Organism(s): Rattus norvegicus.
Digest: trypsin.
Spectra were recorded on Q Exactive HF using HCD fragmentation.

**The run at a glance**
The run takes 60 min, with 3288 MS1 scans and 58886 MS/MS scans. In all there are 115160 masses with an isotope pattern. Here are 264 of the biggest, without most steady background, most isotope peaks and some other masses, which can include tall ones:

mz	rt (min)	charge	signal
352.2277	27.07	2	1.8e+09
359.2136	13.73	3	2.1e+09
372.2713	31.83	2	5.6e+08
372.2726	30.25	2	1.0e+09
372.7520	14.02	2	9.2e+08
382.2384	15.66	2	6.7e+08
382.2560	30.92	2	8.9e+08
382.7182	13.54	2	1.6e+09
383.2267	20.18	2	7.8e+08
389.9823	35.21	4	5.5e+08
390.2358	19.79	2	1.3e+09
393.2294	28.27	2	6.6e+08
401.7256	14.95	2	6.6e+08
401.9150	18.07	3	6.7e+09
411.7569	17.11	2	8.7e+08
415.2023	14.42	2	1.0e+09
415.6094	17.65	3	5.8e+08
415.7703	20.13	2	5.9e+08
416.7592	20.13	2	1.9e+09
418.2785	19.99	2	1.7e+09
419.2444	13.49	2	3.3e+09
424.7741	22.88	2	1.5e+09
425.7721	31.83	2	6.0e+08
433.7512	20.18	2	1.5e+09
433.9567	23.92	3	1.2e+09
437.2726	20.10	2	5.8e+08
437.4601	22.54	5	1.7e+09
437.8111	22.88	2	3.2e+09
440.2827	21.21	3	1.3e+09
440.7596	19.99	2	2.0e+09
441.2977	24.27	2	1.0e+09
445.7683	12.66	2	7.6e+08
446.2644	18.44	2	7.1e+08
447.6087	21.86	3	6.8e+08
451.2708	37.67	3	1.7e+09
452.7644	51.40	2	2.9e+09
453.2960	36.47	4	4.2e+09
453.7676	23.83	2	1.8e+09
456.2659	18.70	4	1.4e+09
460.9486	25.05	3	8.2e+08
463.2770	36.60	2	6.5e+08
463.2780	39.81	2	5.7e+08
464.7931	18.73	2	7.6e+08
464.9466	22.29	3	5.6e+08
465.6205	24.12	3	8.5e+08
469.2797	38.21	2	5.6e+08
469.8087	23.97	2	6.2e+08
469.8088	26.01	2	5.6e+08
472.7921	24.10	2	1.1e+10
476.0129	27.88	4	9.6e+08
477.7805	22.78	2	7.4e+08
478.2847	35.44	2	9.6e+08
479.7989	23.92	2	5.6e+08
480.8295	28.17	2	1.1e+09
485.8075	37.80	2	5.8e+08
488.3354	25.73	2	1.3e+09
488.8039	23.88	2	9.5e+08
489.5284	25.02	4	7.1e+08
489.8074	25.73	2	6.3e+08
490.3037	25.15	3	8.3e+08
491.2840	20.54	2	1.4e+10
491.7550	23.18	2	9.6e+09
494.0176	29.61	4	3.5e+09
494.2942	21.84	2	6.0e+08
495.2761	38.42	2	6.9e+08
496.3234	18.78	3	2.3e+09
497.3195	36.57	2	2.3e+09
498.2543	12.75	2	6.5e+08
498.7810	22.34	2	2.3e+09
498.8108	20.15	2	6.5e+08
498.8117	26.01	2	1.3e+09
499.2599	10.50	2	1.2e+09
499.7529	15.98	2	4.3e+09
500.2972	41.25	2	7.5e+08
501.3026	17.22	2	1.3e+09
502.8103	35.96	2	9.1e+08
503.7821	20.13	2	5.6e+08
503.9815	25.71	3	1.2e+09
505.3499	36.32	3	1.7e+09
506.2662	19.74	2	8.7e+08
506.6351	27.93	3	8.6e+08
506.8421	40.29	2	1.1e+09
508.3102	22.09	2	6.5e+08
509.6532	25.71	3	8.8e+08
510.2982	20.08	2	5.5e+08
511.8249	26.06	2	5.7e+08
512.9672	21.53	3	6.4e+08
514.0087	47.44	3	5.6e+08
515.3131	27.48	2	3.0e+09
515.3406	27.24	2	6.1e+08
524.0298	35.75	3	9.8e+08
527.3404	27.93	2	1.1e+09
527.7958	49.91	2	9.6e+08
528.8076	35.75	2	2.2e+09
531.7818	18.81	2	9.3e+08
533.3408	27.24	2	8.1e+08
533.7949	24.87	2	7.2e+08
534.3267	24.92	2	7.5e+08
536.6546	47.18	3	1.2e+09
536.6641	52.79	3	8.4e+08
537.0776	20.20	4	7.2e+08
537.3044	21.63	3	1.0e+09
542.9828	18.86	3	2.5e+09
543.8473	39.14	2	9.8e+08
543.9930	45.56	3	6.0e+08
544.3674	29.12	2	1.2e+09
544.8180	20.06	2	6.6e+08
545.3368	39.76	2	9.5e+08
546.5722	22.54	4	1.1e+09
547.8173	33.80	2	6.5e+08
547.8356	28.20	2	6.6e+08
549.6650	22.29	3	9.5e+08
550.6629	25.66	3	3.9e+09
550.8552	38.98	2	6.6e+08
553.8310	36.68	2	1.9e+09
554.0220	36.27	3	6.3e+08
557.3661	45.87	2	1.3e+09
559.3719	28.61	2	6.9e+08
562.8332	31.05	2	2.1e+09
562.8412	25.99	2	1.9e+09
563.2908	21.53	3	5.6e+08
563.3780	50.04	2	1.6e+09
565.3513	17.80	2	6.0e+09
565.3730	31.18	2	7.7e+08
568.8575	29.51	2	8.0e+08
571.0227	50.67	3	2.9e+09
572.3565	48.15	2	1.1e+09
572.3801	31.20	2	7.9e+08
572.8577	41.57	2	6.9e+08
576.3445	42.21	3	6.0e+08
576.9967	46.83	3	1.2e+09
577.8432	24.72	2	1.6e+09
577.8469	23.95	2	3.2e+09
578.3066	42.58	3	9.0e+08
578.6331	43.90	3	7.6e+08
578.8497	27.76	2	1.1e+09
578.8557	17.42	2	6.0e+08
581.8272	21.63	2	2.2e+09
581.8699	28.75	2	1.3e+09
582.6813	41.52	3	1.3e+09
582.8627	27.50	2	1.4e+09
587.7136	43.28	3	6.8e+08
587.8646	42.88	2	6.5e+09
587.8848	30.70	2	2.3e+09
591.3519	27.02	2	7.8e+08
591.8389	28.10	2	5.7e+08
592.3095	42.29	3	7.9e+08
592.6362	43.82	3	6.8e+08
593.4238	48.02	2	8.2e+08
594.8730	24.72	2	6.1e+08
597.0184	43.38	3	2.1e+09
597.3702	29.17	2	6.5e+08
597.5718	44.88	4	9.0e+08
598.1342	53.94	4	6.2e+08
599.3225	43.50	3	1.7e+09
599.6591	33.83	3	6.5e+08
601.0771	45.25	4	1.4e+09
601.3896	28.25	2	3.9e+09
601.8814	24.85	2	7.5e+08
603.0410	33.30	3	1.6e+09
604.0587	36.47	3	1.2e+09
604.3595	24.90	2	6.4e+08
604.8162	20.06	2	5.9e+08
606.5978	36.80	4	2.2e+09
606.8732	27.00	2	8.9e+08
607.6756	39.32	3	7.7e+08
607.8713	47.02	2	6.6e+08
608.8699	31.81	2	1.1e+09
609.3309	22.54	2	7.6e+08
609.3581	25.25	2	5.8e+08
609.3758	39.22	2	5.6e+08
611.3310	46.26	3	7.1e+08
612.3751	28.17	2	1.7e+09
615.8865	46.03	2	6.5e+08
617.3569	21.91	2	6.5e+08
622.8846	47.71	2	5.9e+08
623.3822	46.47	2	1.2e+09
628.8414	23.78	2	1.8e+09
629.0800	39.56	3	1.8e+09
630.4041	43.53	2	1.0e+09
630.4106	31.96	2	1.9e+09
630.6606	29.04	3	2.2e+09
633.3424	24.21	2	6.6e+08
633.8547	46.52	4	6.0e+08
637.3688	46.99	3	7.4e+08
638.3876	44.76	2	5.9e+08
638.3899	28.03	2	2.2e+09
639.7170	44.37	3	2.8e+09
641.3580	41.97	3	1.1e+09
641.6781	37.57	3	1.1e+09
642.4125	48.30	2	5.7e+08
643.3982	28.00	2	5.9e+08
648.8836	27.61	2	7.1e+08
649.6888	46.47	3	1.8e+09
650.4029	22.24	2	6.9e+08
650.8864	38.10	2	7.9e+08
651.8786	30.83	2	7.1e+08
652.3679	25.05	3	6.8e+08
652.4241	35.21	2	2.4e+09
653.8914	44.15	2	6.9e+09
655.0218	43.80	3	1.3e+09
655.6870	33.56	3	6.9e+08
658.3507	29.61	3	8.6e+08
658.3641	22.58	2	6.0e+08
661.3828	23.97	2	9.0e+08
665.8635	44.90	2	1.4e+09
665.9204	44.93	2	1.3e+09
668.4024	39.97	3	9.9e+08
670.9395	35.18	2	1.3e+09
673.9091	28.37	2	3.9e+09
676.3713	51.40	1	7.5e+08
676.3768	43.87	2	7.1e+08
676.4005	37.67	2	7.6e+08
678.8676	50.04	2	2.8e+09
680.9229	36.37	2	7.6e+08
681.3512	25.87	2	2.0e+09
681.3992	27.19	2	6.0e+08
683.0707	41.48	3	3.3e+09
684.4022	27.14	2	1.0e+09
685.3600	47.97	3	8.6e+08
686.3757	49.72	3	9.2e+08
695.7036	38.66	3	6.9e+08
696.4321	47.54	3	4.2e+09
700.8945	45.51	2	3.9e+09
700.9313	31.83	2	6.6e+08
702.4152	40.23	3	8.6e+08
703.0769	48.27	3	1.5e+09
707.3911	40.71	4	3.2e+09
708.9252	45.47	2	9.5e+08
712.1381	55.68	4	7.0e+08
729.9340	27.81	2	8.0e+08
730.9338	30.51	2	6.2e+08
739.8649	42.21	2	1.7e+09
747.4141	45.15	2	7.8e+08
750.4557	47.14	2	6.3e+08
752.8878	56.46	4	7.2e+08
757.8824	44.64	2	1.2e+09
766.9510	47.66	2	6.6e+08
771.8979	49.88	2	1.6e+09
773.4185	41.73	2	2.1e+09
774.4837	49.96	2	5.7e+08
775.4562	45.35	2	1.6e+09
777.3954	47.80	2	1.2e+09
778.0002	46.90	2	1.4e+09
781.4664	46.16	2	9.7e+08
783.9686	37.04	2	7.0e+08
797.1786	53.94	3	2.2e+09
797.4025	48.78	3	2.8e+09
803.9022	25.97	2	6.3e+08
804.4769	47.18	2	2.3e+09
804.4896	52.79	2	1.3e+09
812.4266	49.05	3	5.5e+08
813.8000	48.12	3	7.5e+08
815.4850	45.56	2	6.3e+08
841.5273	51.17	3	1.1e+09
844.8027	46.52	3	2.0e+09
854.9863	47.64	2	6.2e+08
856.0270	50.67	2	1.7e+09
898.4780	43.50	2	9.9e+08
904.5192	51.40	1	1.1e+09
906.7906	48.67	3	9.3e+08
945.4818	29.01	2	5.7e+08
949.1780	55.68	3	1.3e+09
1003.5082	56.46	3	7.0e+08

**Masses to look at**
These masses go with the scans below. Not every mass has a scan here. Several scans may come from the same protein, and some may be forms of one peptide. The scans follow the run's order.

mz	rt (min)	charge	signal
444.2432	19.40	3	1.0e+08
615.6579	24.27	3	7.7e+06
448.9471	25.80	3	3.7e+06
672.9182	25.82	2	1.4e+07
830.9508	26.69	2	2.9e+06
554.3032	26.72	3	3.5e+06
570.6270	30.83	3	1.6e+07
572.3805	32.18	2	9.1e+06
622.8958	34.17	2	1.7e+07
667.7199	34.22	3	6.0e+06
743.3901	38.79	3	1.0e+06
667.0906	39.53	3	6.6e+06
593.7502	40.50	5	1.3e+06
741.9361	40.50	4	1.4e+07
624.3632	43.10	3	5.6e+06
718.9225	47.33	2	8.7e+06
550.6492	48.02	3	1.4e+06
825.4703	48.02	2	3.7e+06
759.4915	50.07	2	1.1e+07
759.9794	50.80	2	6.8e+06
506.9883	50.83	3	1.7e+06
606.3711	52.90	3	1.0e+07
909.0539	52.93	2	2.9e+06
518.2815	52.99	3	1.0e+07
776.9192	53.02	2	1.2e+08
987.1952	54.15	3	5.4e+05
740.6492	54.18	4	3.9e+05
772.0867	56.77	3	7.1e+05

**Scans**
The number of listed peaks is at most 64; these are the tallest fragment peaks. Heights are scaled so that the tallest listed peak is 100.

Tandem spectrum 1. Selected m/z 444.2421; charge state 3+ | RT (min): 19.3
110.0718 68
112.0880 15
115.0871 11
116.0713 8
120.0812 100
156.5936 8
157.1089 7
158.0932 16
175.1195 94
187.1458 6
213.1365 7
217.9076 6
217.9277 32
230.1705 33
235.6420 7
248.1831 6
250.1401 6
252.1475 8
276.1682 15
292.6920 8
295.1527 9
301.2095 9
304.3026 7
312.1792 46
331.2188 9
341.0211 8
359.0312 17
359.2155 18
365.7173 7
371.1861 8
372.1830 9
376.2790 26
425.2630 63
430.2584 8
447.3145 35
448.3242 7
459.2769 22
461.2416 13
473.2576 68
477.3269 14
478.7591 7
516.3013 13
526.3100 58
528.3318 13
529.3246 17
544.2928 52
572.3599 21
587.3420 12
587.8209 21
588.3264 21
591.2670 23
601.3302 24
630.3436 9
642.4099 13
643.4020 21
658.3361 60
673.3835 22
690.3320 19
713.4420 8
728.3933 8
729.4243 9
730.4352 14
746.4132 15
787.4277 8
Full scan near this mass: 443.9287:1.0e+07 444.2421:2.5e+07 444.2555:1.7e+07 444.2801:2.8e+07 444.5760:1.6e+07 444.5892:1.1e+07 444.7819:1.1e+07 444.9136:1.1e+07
Peptide call: (tmt)-ENANFTIHR (confidence 99%)
Source protein: von Willebrand factor A domain-containing protein 5A (Vwa5a, Q75WE7)
Ions assigned: imm. H (110.07), imm. R-NH3 (112.09), imm. F (120.08), y2(2+) (156.59), y1-H2O (157.11), y1-NH3 (158.09), y1 (175.12), y3(2+) (213.14), tag ion (230.17), y2-NH3 (295.15), y2 (312.18), a1 (331.22), b1 (359.22), y3 (425.26), b2 (473.26), a3 (516.30), y4 (526.31), b3 (544.29), a4 (630.34), b4 (658.34), y5 (673.38), y6 (787.43)

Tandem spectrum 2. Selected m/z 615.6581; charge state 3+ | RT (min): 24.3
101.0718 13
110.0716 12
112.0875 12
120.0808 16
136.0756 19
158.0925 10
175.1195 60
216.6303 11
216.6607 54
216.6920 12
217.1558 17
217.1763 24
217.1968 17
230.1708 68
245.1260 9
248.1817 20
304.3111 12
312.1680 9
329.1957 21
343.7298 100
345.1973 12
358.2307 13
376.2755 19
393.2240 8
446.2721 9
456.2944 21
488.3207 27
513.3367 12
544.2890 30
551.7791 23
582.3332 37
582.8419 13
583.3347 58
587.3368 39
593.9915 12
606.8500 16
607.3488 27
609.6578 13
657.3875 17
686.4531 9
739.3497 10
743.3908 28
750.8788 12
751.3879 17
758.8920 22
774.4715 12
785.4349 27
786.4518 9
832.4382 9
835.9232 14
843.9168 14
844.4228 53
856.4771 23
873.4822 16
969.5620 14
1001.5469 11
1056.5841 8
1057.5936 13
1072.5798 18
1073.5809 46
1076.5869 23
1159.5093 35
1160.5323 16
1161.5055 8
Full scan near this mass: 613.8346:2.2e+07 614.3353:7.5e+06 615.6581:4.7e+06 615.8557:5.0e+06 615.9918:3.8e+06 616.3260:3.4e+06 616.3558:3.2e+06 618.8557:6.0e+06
Peptide call: (tmt)-DGSYSTFGDK(tmt)PGR (confidence 90%)
Source protein: Alpha-2-macroglobulin (A2m, P06238)
Ions assigned: imm. R-NH3 (112.09), imm. F (120.08), imm. Y (136.08), y1-NH3 (158.09), y1 (175.12), tag ion (230.17), y3-NH3 (312.17), y3 (329.20), y4(2+) (343.73), b1 (345.20), p-H2O(3+) (609.66), y4 (686.45), b5 (739.35), y12(2+) (750.88), b10(2+) (758.89), b12(2+) (835.92), b9 (1159.51)
Apparently also in the isolation window: (tmt)-QQAADLISR [z=2] - y4 (488.32), b5 (743.39), b6 (856.48), y8 (873.48), b7 (969.56), b8 (1056.58)

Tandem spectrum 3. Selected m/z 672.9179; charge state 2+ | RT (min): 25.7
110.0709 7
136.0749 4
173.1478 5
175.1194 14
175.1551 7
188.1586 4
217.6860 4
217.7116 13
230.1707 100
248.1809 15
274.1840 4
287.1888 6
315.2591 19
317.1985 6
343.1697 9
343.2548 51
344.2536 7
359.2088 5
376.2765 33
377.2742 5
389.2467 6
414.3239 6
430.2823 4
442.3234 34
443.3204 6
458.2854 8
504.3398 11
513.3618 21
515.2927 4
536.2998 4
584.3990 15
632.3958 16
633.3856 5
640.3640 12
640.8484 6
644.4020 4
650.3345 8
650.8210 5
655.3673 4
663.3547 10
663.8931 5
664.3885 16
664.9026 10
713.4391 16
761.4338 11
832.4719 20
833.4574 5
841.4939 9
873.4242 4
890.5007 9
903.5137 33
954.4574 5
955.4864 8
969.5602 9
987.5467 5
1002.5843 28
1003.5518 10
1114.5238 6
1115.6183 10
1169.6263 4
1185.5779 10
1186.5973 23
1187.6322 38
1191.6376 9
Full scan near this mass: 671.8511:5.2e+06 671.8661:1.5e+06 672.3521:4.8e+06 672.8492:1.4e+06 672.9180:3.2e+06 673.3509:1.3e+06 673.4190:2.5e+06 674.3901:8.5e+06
Peptide call: (tmt)-LVAAEQQK(tmt) (confidence 99%)
Source protein: Mitochondrial import inner membrane translocase subunit Tim8 B (Timm8b, P62078)
Ions assigned: tag ion (230.17), a1 (315.26), b1 (343.25), y1 (376.28), a2 (414.32), b2 (442.32), y2 (504.34), b3 (513.36), b4 (584.40), y3 (632.40), b5 (713.44), y4 (761.43), y5 (832.47), b6 (841.49), y6 (903.51), b7 (969.56), y7 (1002.58)

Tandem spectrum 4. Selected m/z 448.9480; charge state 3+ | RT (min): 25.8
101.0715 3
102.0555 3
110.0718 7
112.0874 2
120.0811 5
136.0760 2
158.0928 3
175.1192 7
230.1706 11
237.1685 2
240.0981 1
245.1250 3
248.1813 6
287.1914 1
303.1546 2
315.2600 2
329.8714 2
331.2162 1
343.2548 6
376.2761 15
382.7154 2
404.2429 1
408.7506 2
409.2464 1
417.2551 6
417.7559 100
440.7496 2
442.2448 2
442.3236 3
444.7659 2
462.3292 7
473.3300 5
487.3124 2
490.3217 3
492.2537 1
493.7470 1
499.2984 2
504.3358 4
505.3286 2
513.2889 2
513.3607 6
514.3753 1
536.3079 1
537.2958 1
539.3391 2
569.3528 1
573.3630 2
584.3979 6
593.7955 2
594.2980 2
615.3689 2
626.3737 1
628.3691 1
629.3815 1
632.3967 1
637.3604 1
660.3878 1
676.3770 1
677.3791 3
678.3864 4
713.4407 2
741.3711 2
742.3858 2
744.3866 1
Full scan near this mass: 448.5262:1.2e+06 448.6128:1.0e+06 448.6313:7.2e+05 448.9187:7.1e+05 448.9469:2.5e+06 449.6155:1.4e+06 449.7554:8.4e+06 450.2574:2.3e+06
Same neutral mass as scan 3, at another charge and at about the same time. Recurring here: that scan's b1, b2, b3, b4, b5, y1, y2 and y3.
Peptide call: (tmt)-LVAAEQQK(tmt) (confidence 99%)
Source protein: Mitochondrial import inner membrane translocase subunit Tim8 B (Timm8b, P62078)
Ions assigned: imm. Q (101.07), imm. E (102.06), tag ion (230.17), a1 (315.26), b1 (343.25), y1 (376.28), b2 (442.32), y2-NH3 (487.31), y2 (504.34), b3 (513.36), b4 (584.40), y3-NH3 (615.37), y3 (632.40), b5 (713.44)

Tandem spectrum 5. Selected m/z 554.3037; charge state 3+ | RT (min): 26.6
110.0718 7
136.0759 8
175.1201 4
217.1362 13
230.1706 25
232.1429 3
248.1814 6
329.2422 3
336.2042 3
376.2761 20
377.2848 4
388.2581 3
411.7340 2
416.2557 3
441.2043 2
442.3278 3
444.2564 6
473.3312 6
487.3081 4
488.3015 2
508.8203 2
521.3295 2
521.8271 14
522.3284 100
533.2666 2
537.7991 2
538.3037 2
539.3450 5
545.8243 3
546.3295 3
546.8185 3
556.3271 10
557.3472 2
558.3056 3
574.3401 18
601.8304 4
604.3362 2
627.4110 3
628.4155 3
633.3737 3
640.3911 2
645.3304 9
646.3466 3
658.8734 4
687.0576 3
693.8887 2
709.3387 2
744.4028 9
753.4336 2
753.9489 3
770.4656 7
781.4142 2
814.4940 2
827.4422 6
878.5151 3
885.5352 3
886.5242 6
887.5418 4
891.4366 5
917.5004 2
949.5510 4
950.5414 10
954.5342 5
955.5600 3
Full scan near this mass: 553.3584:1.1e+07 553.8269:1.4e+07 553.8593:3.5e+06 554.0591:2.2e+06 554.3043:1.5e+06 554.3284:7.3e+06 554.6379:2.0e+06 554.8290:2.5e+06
Peptide call: (tmt)-VASSPVM(ox)VSNPATR (confidence 99%)
Source protein: Host cell factor 1 (Hcfc1, D3ZN95)
Ions assigned: y1 (175.12), tag ion (230.17), b1 (329.24), y4 (444.26), b3 (487.31), b4-H2O (556.33), y5 (558.31), b4 (574.34), y6 (645.33), y7 (744.40), b6 (770.47), y8-CH4SO (827.44), y8 (891.44), b7 (917.50)

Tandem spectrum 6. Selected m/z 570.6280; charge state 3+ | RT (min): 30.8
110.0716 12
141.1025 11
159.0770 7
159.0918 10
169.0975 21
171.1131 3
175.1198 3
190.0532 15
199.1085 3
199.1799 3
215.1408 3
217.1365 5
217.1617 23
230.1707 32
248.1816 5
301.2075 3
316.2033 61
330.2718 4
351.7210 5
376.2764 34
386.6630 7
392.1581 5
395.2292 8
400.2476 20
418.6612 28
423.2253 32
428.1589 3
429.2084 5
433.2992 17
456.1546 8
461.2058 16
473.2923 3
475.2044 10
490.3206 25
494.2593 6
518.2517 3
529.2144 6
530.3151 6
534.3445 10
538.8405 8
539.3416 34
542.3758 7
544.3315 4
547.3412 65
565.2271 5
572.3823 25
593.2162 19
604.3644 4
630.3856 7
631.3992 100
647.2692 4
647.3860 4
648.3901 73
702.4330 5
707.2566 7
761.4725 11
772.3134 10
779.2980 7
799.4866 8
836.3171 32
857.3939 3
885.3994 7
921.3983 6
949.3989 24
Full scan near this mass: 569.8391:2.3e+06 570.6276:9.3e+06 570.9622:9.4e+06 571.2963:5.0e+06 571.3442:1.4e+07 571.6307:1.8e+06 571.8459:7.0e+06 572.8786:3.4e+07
Peptide call: (ac)-M(ox)EHHWGLITGNK(tmt) (confidence 99%)
Source protein: von Willebrand factor A domain-containing protein 5A (Vwa5a, Q75WE7)
Ions assigned: imm. H (110.07), int(TG) (159.08), imm. W (159.09), int(GL) (171.11), b1 (190.05), int(IT) (215.14), tag ion (230.17), y1 (376.28), b3-CH4SO (392.16), b6(2+) (418.66), a3 (428.16), b3 (456.15), int(HHW) (461.21), y2-NH3 (473.29), b7(2+) (475.20), y2 (490.32), b4-CH4SO (529.21), y3-NH3 (530.32), y3 (547.34), b4 (593.22), y4-H2O (630.39), y4 (648.39), y5 (761.47), b6-CH4SO (772.31), b5 (779.30), b6 (836.32), b7-CH4SO (885.40), b7 (949.40)

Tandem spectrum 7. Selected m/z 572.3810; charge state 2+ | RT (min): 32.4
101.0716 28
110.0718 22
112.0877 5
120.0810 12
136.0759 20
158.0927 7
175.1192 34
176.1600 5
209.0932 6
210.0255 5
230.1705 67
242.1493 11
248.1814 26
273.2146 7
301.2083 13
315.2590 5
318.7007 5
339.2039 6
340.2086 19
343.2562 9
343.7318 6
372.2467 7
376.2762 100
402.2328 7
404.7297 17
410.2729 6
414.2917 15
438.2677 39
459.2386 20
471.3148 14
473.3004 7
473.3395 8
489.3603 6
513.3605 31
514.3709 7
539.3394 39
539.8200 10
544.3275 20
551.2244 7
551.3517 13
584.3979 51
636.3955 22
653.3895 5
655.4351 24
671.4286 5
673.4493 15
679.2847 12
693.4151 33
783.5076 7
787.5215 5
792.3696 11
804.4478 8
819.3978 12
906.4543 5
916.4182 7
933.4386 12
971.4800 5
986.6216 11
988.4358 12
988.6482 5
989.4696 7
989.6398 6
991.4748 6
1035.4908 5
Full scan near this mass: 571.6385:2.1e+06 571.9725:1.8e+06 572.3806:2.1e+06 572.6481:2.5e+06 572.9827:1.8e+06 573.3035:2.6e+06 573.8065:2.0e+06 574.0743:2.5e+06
Peptide call: (tmt)-AAVPSIK(tmt) (confidence 50%)
Source protein: Phosphoglycerate kinase 1 (Pgk1, P16617), if the peptide is right
Ions assigned: tag ion (230.17), a1 (273.21), b1 (301.21), b2 (372.25), y1 (376.28), b3 (471.31), y2 (489.36), y4-H2O (655.44), y4 (673.45)
Apparently also in the isolation window: (tmt)-AHIQELLQC(cam)SER [z=3] - y1 (175.12), b2 (438.27), y4 (551.22), b3 (551.35), y5 (679.28), y6 (792.37)

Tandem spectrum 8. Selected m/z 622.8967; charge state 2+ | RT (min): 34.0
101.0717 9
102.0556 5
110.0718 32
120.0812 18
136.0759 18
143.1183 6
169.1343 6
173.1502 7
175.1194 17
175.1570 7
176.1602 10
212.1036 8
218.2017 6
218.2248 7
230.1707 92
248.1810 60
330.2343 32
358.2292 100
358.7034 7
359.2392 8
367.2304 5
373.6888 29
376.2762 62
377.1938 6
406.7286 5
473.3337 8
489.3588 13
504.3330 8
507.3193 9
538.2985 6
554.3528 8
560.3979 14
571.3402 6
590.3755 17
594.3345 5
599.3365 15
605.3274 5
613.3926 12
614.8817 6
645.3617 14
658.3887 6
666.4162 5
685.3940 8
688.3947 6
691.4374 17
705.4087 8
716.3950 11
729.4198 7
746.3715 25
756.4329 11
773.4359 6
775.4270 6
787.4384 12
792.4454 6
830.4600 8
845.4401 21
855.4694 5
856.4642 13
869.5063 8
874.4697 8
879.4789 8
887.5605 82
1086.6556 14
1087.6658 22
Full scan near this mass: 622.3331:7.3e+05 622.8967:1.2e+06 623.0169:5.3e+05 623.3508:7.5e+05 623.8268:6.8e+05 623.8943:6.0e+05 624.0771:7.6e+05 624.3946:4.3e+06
Peptide call: (tmt)-QPVMAIK(tmt) (confidence 98%)
Source protein: Replication protein A subunit (Rpa1, Q7TP21)
Ions assigned: imm. Q (101.07), tag ion (230.17), a1 (330.23), b1 (358.23), y1 (376.28), y2 (489.36), b3 (554.35), y3 (560.40), b4 (685.39), y4 (691.44), b5 (756.43), b6 (869.51), y6 (887.56)

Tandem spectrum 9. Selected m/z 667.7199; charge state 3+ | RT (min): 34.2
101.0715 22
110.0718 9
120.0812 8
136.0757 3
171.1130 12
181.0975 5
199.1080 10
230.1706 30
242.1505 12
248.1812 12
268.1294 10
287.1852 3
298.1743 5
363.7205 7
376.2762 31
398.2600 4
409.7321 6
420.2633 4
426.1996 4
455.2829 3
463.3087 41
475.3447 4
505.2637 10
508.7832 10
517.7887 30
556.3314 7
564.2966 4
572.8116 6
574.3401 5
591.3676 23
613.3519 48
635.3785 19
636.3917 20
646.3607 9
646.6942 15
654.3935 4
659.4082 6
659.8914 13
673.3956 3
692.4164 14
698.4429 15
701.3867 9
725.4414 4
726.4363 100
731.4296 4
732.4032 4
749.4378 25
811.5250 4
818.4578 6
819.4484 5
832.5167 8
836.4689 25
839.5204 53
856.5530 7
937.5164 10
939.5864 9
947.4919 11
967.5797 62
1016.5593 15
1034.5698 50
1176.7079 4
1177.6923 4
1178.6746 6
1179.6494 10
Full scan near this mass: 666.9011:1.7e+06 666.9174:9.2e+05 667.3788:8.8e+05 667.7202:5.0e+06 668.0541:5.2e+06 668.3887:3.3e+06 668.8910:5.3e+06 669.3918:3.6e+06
Peptide call: (tmt)-PAGTGLLQPTSGTQSK(tmt) (confidence 99%)
Source protein: Replication protein A subunit (Rpa1, Q7TP21)
Ions assigned: imm. Q (101.07), int(GL) (171.11), int(PT-H2O) (181.10), int(PT) (199.11), tag ion (230.17), int(LQ) (242.15), y3-H2O(2+) (287.19), y1 (376.28), b2 (398.26), y6-H2O(2+) (409.73), b3 (455.28), y2 (463.31), y8-H2O(2+) (508.78), y8(2+) (517.79), b4 (556.33), y9-H2O(2+) (572.81), y3-NH3 (574.34), y3 (591.37), b5 (613.35), y4 (692.42), a6 (698.44), b6 (726.44), y5-H2O (731.43), y5-NH3 (732.40), y5 (749.44), a7 (811.53), y6-H2O (818.46), y6-NH3 (819.45), y6 (836.47), b7 (839.52), y7 (937.52), a8 (939.59), b8 (967.58), y8-H2O (1016.56), y8 (1034.57)

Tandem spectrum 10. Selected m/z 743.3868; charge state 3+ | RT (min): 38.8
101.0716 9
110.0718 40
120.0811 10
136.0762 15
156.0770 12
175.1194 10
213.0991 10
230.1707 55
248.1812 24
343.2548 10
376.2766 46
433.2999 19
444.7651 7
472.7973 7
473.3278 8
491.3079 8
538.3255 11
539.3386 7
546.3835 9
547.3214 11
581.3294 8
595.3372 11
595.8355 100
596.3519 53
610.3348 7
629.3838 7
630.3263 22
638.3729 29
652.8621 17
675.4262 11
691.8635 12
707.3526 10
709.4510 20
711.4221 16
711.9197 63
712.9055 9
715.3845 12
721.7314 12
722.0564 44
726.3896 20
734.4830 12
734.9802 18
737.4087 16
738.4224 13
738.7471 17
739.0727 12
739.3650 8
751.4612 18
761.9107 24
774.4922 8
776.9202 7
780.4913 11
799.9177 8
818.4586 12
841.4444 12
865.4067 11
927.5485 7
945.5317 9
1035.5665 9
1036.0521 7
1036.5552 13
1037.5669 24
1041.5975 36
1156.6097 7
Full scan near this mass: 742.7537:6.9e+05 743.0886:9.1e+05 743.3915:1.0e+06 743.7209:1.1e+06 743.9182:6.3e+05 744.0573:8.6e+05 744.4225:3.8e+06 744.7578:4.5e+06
Peptide call: (tmt)-SAQIM(ox)ESQYGHLFDK(tmt) (confidence 99%)
Source protein: MAGUK p55 subfamily member 7 (Mpp7, Q5U2Y3)
Ions assigned: imm. Q (101.07), imm. H (110.07), imm. F (120.08), imm. Y (136.08), tag ion (230.17), y1 (376.28), y5(2+) (444.77), y2 (491.31), b4 (629.38), y3 (638.37), p-CH4SO(3+) (722.06), b11(2+) (739.37), y4 (751.46), y6-H2O (927.55), y6 (945.53)

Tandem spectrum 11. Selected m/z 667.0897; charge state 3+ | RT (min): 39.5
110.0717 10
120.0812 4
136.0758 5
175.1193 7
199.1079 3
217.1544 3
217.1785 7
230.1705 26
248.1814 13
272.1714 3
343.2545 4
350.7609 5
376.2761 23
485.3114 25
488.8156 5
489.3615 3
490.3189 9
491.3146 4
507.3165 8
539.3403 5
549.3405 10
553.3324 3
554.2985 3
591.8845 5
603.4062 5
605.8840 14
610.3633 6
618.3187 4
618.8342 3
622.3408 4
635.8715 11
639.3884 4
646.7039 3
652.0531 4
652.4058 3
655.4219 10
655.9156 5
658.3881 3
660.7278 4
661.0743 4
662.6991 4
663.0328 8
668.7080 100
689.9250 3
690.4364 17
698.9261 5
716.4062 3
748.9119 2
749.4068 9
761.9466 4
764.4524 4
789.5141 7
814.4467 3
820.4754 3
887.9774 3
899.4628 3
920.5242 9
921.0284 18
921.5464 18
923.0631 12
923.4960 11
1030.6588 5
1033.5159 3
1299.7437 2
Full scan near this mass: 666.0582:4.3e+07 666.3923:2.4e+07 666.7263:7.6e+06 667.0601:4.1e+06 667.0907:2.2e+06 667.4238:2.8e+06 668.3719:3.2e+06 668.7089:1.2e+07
Peptide call: (tmt)-LK(tmt)PGDQLVSINK(tmt) (confidence 99%)
Source protein: Syntaxin binding protein 4 (Stxbp4, A0ABK0LQX1)
Ions assigned: tag ion (230.17), b1 (343.25), b2(2+) (350.76), y1 (376.28), b5(2+) (485.31), y2 (490.32), y7-NH3(2+) (507.32), b6(2+) (549.34), y3 (603.41), b7(2+) (605.88), b8(2+) (655.42), b9-H2O(2+) (689.93), y4 (690.44), b9(2+) (698.93), y5 (789.51), y7 (1030.66), y10 (1299.74)

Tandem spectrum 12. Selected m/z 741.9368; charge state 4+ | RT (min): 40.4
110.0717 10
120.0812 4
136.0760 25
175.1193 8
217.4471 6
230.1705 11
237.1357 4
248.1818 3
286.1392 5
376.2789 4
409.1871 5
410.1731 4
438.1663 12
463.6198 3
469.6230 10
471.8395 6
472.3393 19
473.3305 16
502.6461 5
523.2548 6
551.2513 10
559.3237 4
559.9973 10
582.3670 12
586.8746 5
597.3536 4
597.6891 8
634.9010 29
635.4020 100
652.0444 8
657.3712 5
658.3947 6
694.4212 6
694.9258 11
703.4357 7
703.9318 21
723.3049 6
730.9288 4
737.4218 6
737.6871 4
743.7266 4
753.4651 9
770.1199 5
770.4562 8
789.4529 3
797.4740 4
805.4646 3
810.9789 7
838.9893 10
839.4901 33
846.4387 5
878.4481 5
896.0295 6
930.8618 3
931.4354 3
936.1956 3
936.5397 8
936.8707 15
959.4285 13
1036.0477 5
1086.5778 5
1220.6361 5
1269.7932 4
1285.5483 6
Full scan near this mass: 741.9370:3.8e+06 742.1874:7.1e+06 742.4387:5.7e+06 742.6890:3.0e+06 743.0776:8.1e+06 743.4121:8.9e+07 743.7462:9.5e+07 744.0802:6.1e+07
Peptide call: (tmt)-ESLVFAQTDK(tmt)PIYK(tmt)PGQTVR (confidence 90%)
Source protein: Alpha-2-macroglobulin (A2m, P06238)
Ions assigned: imm. F (120.08), imm. Y (136.08), y1 (175.12), tag ion (230.17), b3 (559.32), y11(3+) (582.37), y6 (657.37), b4 (658.39), y10(2+) (694.42), p-H2O(4+) (737.42), p-NH3(4+) (737.69), b14(3+) (770.12), b14(3+) isotope (770.46), b10(2+) (789.45), b5 (805.46), b19(3+) (930.86), b9 (1220.64)

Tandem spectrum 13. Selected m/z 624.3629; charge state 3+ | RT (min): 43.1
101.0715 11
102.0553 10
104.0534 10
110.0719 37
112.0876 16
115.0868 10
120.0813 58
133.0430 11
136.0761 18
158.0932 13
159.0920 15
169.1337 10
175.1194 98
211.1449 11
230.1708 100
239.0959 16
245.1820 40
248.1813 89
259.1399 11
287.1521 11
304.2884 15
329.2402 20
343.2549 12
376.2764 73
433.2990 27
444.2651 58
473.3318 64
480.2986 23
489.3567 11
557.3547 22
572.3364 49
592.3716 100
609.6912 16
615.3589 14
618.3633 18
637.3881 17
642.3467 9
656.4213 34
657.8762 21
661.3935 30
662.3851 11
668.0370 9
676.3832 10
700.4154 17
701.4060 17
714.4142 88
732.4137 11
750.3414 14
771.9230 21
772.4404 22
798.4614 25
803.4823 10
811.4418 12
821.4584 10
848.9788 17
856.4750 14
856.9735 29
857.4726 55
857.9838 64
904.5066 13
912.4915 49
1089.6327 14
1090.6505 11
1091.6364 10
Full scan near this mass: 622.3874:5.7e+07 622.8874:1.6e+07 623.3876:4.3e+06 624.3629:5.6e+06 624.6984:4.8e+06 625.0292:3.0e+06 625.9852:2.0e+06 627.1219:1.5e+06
Peptide call: (tmt)-VDLVFRPNSGLPATR (confidence 99%)
Source protein: Alpha-2-macroglobulin (A2m, P06238)
Ions assigned: imm. R-NH3 (112.09), imm. F (120.08), y1-NH3 (158.09), y1 (175.12), tag ion (230.17), y2-NH3 (259.14), b1 (329.24), b2 (444.27), b6(2+) (480.30), b3 (557.35), p-H2O(3+) (618.36), b4 (656.42), b10(2+) (657.88), y7 (701.41), b11(2+) (714.41), y14(2+) (771.92), b13(2+) (798.46), b5 (803.48), b14(2+) (848.98), y9 (912.49)

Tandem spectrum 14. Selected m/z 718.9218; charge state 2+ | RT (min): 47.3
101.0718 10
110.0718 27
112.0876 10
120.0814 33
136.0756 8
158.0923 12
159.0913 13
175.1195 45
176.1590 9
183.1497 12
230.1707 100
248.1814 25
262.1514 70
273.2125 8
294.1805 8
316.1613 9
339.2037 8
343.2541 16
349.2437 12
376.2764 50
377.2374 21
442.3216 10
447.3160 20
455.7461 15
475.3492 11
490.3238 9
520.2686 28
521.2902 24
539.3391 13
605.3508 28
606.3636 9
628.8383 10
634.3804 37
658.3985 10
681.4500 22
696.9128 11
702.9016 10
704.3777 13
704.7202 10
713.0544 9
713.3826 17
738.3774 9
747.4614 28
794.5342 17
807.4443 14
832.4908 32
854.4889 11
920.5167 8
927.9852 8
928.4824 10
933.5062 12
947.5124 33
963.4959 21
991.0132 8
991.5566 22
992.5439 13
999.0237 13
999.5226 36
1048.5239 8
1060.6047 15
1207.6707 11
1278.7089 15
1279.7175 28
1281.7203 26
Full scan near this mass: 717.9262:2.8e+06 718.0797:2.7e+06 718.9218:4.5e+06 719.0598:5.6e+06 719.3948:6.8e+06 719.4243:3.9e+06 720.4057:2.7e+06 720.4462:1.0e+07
Peptide call: (tmt)-FIDTTLAITGR (confidence 99%)
Source protein: Mitochondrial import inner membrane translocase subunit Tim8 B (Timm8b, P62078)
Ions assigned: imm. R-NH3 (112.09), imm. F (120.08), y1-NH3 (158.09), y1 (175.12), tag ion (230.17), y3-NH3 (316.16), a1 (349.24), b1 (377.24), b2 (490.32), b3 (605.35), b5 (807.44), y8 (832.49), b6 (920.52), y9 (947.51), b7 (991.56), y10 (1060.60)

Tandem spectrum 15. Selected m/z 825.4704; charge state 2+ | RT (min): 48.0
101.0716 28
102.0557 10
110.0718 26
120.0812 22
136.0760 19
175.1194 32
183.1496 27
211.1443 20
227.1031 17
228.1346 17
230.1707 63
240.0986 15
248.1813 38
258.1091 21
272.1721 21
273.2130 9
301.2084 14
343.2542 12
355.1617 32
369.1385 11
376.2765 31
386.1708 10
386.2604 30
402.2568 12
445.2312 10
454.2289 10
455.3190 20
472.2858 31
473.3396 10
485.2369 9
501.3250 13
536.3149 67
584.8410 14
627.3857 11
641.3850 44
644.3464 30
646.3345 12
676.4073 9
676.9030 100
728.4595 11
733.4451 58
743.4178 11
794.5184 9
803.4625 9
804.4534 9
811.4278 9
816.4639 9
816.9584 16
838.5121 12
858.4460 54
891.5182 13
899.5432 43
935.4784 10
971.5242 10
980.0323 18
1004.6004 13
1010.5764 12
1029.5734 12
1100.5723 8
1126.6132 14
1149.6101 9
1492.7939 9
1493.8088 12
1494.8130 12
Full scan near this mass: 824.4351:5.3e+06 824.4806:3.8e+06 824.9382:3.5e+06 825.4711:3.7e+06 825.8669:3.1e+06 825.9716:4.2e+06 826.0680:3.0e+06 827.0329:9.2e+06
Peptide call: (tmt)-ATVLNYLPTC(cam)IR (confidence 90%)
Source protein: Alpha-2-macroglobulin (A2m, P06238)
Ions assigned: imm. Y (136.08), y1 (175.12), tag ion (230.17), a1 (273.21), b1 (301.21), b2 (402.26), b3 (501.33), y5 (646.33), b5 (728.46), p-H2O(2+) (816.46), p-NH3(2+) (816.96), b6 (891.52), b7 (1004.60), y9 (1149.61)

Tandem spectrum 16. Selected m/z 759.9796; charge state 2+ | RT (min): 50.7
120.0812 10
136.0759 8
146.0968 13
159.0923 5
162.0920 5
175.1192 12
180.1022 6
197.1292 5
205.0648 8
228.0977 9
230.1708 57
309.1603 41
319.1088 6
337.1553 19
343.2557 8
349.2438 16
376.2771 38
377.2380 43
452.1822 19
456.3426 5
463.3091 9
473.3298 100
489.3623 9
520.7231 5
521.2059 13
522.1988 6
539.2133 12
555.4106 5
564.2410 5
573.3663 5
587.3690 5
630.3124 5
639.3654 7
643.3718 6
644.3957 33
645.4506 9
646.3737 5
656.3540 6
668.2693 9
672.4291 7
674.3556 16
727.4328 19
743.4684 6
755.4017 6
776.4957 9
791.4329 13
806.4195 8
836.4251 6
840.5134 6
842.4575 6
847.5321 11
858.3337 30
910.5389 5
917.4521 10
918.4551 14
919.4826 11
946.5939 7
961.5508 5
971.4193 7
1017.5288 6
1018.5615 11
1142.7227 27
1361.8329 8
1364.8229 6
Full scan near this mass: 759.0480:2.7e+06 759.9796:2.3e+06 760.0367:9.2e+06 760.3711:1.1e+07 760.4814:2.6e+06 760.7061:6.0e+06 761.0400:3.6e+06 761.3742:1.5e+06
Peptide call: (tmt)-FPVVAMGVLK(tmt) (confidence 99%)
Source protein: Negative elongation factor complex member C/D (Nelfcd, A0A8I6B5Y3)
Ions assigned: imm. F (120.08), tag ion (230.17), a1 (349.24), y1 (376.28), b1 (377.24), y2 (489.36), b3 (573.37), y4 (645.45), b4 (672.43), b5 (743.47), y5 (776.50), y6 (847.53), y7 (946.59), y9 (1142.72)

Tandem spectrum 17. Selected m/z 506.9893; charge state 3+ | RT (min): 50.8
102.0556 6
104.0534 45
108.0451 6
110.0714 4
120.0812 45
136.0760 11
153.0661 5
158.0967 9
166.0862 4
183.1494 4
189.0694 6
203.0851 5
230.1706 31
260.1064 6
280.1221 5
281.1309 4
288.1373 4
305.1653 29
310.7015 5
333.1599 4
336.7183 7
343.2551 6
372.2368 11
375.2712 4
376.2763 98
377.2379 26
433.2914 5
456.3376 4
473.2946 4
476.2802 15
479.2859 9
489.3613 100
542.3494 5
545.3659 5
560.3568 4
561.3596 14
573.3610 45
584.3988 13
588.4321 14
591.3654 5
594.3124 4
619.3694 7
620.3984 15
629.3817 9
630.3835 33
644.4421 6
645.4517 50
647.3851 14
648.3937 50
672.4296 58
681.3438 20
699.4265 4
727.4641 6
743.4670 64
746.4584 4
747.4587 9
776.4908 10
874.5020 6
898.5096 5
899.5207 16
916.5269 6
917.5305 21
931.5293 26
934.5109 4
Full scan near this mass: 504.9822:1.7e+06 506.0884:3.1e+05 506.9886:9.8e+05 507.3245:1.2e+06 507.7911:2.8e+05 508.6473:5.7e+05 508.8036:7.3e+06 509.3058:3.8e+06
The same neutral mass as scan 16, in a different charge state and at about the same time. Shared peaks include that scan's b1, b3, b4, b5, y1, y2, y4 and y5.
Peptide call: (tmt)-FPVVAMGVLK(tmt) (confidence 99%)
Source protein: Negative elongation factor complex member C/D (Nelfcd, A0A8I6B5Y3)
Ions assigned: imm. M (104.05), imm. F (120.08), int(MG) (189.07), int(AM) (203.09), tag ion (230.17), int(AMG) (260.11), int(MGV) (288.14), y1 (376.28), b1 (377.24), y2 (489.36), a3 (545.37), b3 (573.36), y3 (588.43), y4 (645.45), b4 (672.43), b5 (743.47), y5 (776.49), b6 (874.50), b7 (931.53)

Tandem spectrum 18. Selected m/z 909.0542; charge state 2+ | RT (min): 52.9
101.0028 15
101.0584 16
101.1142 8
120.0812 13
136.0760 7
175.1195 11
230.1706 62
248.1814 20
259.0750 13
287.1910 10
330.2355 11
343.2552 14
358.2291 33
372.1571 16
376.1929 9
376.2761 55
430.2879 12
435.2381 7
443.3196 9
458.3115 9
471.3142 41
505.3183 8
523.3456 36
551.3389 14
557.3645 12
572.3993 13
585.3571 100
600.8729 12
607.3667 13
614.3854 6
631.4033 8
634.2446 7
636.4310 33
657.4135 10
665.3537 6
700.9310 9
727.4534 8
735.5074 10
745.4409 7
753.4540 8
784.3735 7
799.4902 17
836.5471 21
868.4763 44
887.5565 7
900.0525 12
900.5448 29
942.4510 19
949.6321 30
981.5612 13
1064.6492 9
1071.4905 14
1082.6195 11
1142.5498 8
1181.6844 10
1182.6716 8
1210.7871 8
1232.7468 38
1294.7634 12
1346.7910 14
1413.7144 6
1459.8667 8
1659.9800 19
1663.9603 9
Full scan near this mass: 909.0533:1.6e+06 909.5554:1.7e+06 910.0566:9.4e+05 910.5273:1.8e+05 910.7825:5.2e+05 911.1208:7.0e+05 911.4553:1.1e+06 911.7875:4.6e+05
Peptide call: (tmt)-GALNPADITVLFK(tmt) (confidence 99%)
Source protein: Negative elongation factor complex member C/D (Nelfcd, A0A8I6B5Y3)
Ions assigned: imm. F (120.08), tag ion (230.17), b1 (287.19), a2 (330.24), b2 (358.23), y1 (376.28), a3 (443.32), b3 (471.31), y2 (523.35), a4 (557.36), b4 (585.36), y3 (636.43), y4 (735.51), b6 (753.45), y5 (836.55), b7 (868.48), p-H2O(2+) (900.05), p-NH3(2+) (900.54), y6 (949.63), b8 (981.56), y7 (1064.65), b9 (1082.62), b10 (1181.68), y9 (1232.75), b11 (1294.76), y10 (1346.79), y11 (1459.87)

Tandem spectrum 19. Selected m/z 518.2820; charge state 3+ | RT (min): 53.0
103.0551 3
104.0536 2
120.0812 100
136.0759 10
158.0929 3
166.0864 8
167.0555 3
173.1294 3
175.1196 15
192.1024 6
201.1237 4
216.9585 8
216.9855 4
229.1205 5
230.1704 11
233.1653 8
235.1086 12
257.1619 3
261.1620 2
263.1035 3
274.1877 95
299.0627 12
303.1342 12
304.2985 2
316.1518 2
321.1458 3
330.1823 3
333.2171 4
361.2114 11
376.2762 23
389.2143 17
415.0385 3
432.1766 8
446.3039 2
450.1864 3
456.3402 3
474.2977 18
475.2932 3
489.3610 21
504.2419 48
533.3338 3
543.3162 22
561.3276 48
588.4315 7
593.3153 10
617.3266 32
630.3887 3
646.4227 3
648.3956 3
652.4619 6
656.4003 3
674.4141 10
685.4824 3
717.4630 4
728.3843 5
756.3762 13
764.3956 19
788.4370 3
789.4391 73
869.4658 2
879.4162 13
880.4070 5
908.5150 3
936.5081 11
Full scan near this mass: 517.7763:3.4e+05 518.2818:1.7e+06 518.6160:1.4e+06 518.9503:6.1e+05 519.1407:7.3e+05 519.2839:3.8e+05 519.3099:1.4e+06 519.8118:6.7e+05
Peptide call: (tmt)-MLSLDFLDDVR (confidence 99%)
Source protein: Signal peptidase complex catalytic subunit SEC11A (Sec11a, P42667)
Ions assigned: imm. M (104.05), imm. F (120.08), y1-NH3 (158.09), int(LS-CO) (173.13), y1 (175.12), int(LS) (201.12), int(LD) (229.12), tag ion (230.17), int(FL-CO) (233.17), int(DF-CO) (235.11), y2-NH3 (257.16), int(FL) (261.16), int(DF) (263.10), y2 (274.19), int(SLD) (316.15), a1 (333.22), b1 (361.21), y3 (389.21), a2 (446.30), b2 (474.30), y4 (504.24), a3 (533.33), b3-H2O (543.32), b3 (561.33), y5 (617.33), b4-H2O (656.40), b4 (674.41), y6 (764.40), b5 (789.44), y7 (879.42), a6 (908.52), b6 (936.51)

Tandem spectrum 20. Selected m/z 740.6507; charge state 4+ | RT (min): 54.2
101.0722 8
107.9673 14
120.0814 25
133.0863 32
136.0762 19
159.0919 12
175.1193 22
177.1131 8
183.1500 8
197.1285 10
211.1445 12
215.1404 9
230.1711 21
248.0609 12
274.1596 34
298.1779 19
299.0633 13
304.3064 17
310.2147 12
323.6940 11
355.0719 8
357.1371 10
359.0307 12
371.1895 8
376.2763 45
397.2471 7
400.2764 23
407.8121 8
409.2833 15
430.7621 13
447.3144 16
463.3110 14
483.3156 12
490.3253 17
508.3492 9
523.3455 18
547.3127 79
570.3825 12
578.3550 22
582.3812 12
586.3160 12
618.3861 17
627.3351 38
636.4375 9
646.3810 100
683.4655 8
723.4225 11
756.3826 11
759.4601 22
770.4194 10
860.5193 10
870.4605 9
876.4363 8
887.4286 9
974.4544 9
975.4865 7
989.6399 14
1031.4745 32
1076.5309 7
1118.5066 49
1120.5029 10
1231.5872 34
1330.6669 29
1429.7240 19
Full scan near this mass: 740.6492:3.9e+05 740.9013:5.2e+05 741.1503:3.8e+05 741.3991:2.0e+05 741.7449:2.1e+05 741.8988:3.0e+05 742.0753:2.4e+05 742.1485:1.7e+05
Peptide call: (tmt)-GLM(ox)VITGSESPIVVVLSGSMEPAFHR as its M+1 isotope (confidence 90%)
Ions assigned: imm. F (120.08), y1 (175.12), int(PI-CO) (183.15), int(IT-H2O) (197.13), int(PI) (211.14), int(IT) (215.14), tag ion (230.17), int(SPI) (298.18), int(PIV) (310.21), int(SPIV) (397.25), b2 (400.28), int(PIVV) (409.28), b3-CH4SO (483.32), int(PIVVV) (508.35), b3 (547.31), b4-CH4SO (582.38), a4 (618.39), y5 (627.34), b4 (646.38), y6 (756.38), b5 (759.46), b6 (860.52), y7 (887.43), y8 (974.45), y9 (1031.47), y10 (1118.51), y11 (1231.59), y12 (1330.67), y13 (1429.72)

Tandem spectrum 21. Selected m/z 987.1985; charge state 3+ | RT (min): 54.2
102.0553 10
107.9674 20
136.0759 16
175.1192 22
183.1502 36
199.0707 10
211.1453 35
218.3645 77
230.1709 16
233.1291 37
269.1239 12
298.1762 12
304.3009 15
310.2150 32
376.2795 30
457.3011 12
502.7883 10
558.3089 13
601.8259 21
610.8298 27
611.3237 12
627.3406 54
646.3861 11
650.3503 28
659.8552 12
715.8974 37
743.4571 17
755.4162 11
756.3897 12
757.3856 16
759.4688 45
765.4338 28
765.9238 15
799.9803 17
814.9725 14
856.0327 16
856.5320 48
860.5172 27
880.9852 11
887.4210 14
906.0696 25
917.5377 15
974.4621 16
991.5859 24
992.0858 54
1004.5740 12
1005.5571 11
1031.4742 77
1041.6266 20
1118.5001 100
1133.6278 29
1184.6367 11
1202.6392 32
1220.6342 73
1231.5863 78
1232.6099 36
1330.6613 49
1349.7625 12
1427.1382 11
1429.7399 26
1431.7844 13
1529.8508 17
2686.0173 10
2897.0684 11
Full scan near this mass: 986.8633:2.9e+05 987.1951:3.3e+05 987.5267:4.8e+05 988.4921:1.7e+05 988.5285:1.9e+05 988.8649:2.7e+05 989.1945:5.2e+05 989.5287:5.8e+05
Peptide call: (tmt)-GLM(ox)VITGSESPIVVVLSGSMEPAFHR as its M+1 isotope (confidence 90%)
Ions assigned: imm. E (102.06), y1 (175.12), int(PI-CO) (183.15), int(PI) (211.15), tag ion (230.17), int(SPI) (298.18), int(PIV) (310.22), y5 (627.34), b4 (646.39), y6 (756.39), b5 (759.47), b6 (860.52), y7 (887.42), b7 (917.54), y8 (974.46), b8 (1004.57), y9 (1031.47), y10 (1118.50), b9 (1133.63), b10-H2O (1202.64), b10 (1220.63), y11 (1231.59), y12 (1330.66), y13 (1429.74), b13 (1529.85)

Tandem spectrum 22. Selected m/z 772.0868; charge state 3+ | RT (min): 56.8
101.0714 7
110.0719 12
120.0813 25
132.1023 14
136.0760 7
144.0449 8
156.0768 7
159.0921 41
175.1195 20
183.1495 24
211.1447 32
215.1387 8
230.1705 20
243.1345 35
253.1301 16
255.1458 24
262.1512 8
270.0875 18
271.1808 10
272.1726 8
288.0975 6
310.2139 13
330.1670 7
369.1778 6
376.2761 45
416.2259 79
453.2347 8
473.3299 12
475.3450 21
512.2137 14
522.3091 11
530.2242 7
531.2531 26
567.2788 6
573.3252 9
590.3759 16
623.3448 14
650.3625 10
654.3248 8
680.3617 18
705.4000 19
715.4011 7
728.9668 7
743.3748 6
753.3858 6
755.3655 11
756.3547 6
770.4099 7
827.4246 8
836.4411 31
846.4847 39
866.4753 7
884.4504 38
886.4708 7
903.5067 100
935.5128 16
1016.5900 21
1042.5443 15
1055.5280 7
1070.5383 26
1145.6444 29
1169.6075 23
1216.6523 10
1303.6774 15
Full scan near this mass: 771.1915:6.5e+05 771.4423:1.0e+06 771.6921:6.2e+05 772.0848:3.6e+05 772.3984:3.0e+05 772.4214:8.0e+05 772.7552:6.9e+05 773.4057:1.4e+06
Peptide call: (tmt)-MYVFGGWVPLVMDDVK(tmt) (confidence 99%)
Source protein: Host cell factor 1 (Hcfc1, D3ZN95)
Ions assigned: imm. F (120.08), imm. Y (136.08), imm. W (159.09), tag ion (230.17), int(VPL) (310.21), y1 (376.28), y2 (475.35), y8(2+) (573.33), y3 (590.38), b3 (623.34), y4 (705.40), b4 (770.41), b5 (827.42), y5 (836.44), b6 (884.45), y6 (935.51), a7 (1042.54), b7 (1070.54), y8 (1145.64), b8 (1169.61)

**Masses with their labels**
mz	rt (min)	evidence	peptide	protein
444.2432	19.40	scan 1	(tmt)-ENANFTIHR	Vwa5a
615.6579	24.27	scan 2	(tmt)-DGSYSTFGDK(tmt)PGR	A2m
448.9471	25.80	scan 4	(tmt)-LVAAEQQK(tmt)	Timm8b
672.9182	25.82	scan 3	(tmt)-LVAAEQQK(tmt)	Timm8b
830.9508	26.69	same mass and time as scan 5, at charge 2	(tmt)-VASSPVM(ox)VSNPATR	Hcfc1
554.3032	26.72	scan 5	(tmt)-VASSPVM(ox)VSNPATR	Hcfc1
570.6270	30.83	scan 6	(ac)-M(ox)EHHWGLITGNK(tmt)	Vwa5a
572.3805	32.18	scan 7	(tmt)-AAVPSIK(tmt) (uncertain)	Pgk1, if the peptide is right
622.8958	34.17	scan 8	(tmt)-QPVMAIK(tmt)	Rpa1
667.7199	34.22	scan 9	(tmt)-PAGTGLLQPTSGTQSK(tmt)	Rpa1
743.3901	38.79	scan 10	(tmt)-SAQIM(ox)ESQYGHLFDK(tmt)	Mpp7
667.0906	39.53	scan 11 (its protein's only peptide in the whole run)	(tmt)-LK(tmt)PGDQLVSINK(tmt)	Stxbp4 (rests on one peptide)
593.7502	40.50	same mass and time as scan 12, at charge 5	(tmt)-ESLVFAQTDK(tmt)PIYK(tmt)PGQTVR	A2m
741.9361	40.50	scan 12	(tmt)-ESLVFAQTDK(tmt)PIYK(tmt)PGQTVR	A2m
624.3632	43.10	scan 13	(tmt)-VDLVFRPNSGLPATR	A2m
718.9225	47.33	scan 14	(tmt)-FIDTTLAITGR	Timm8b
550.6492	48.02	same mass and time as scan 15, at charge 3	(tmt)-ATVLNYLPTC(cam)IR	A2m
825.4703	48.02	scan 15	(tmt)-ATVLNYLPTC(cam)IR	A2m
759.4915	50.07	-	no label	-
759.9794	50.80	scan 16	(tmt)-FPVVAMGVLK(tmt)	Nelfcd
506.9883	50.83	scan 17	(tmt)-FPVVAMGVLK(tmt)	Nelfcd
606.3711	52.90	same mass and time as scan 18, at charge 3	(tmt)-GALNPADITVLFK(tmt)	Nelfcd
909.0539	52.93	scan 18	(tmt)-GALNPADITVLFK(tmt)	Nelfcd
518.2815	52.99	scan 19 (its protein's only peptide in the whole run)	(tmt)-MLSLDFLDDVR	Sec11a (rests on one peptide)
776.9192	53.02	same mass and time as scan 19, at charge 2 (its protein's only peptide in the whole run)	(tmt)-MLSLDFLDDVR	Sec11a (rests on one peptide)
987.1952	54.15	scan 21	(tmt)-GLM(ox)VITGSESPIVVVLSGSMEPAFHR as its M+1 isotope	-
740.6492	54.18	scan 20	(tmt)-GLM(ox)VITGSESPIVVVLSGSMEPAFHR as its M+1 isotope	-
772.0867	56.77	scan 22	(tmt)-MYVFGGWVPLVMDDVK(tmt)	Hcfc1

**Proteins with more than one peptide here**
- Scans 1 and 6: 2 peptides of von Willebrand factor A domain-containing protein 5A (Vwa5a, Q75WE7). These scans cover residues 1-12 and 539-547 of its 822 residues.
- Scans 2, 12, 13 and 15: 4 peptides of Alpha-2-macroglobulin (A2m, P06238). These scans cover residues 129-148, 571-585, 810-821 and 1020-1032 of its 1472 residues.
- Scans 3, 4 and 14: 2 peptides of Mitochondrial import inner membrane translocase subunit Tim8 B (Timm8b, P62078). These scans cover residues 15-22 and 63-73 of its 83 residues.
- Scans 5 and 22: 2 peptides of Host cell factor 1 (Hcfc1, D3ZN95). These scans cover residues 267-282 and 595-608 of its 2034 residues.
- Scans 8 and 9: 2 peptides of Replication protein A subunit (Rpa1, Q7TP21). These scans cover residues 155-170 and 360-366 of its 680 residues.
- Scans 16, 17 and 18: 2 peptides of Negative elongation factor complex member C/D (Nelfcd, A0A8I6B5Y3). These scans cover residues 304-316 and 421-430 of its 591 residues.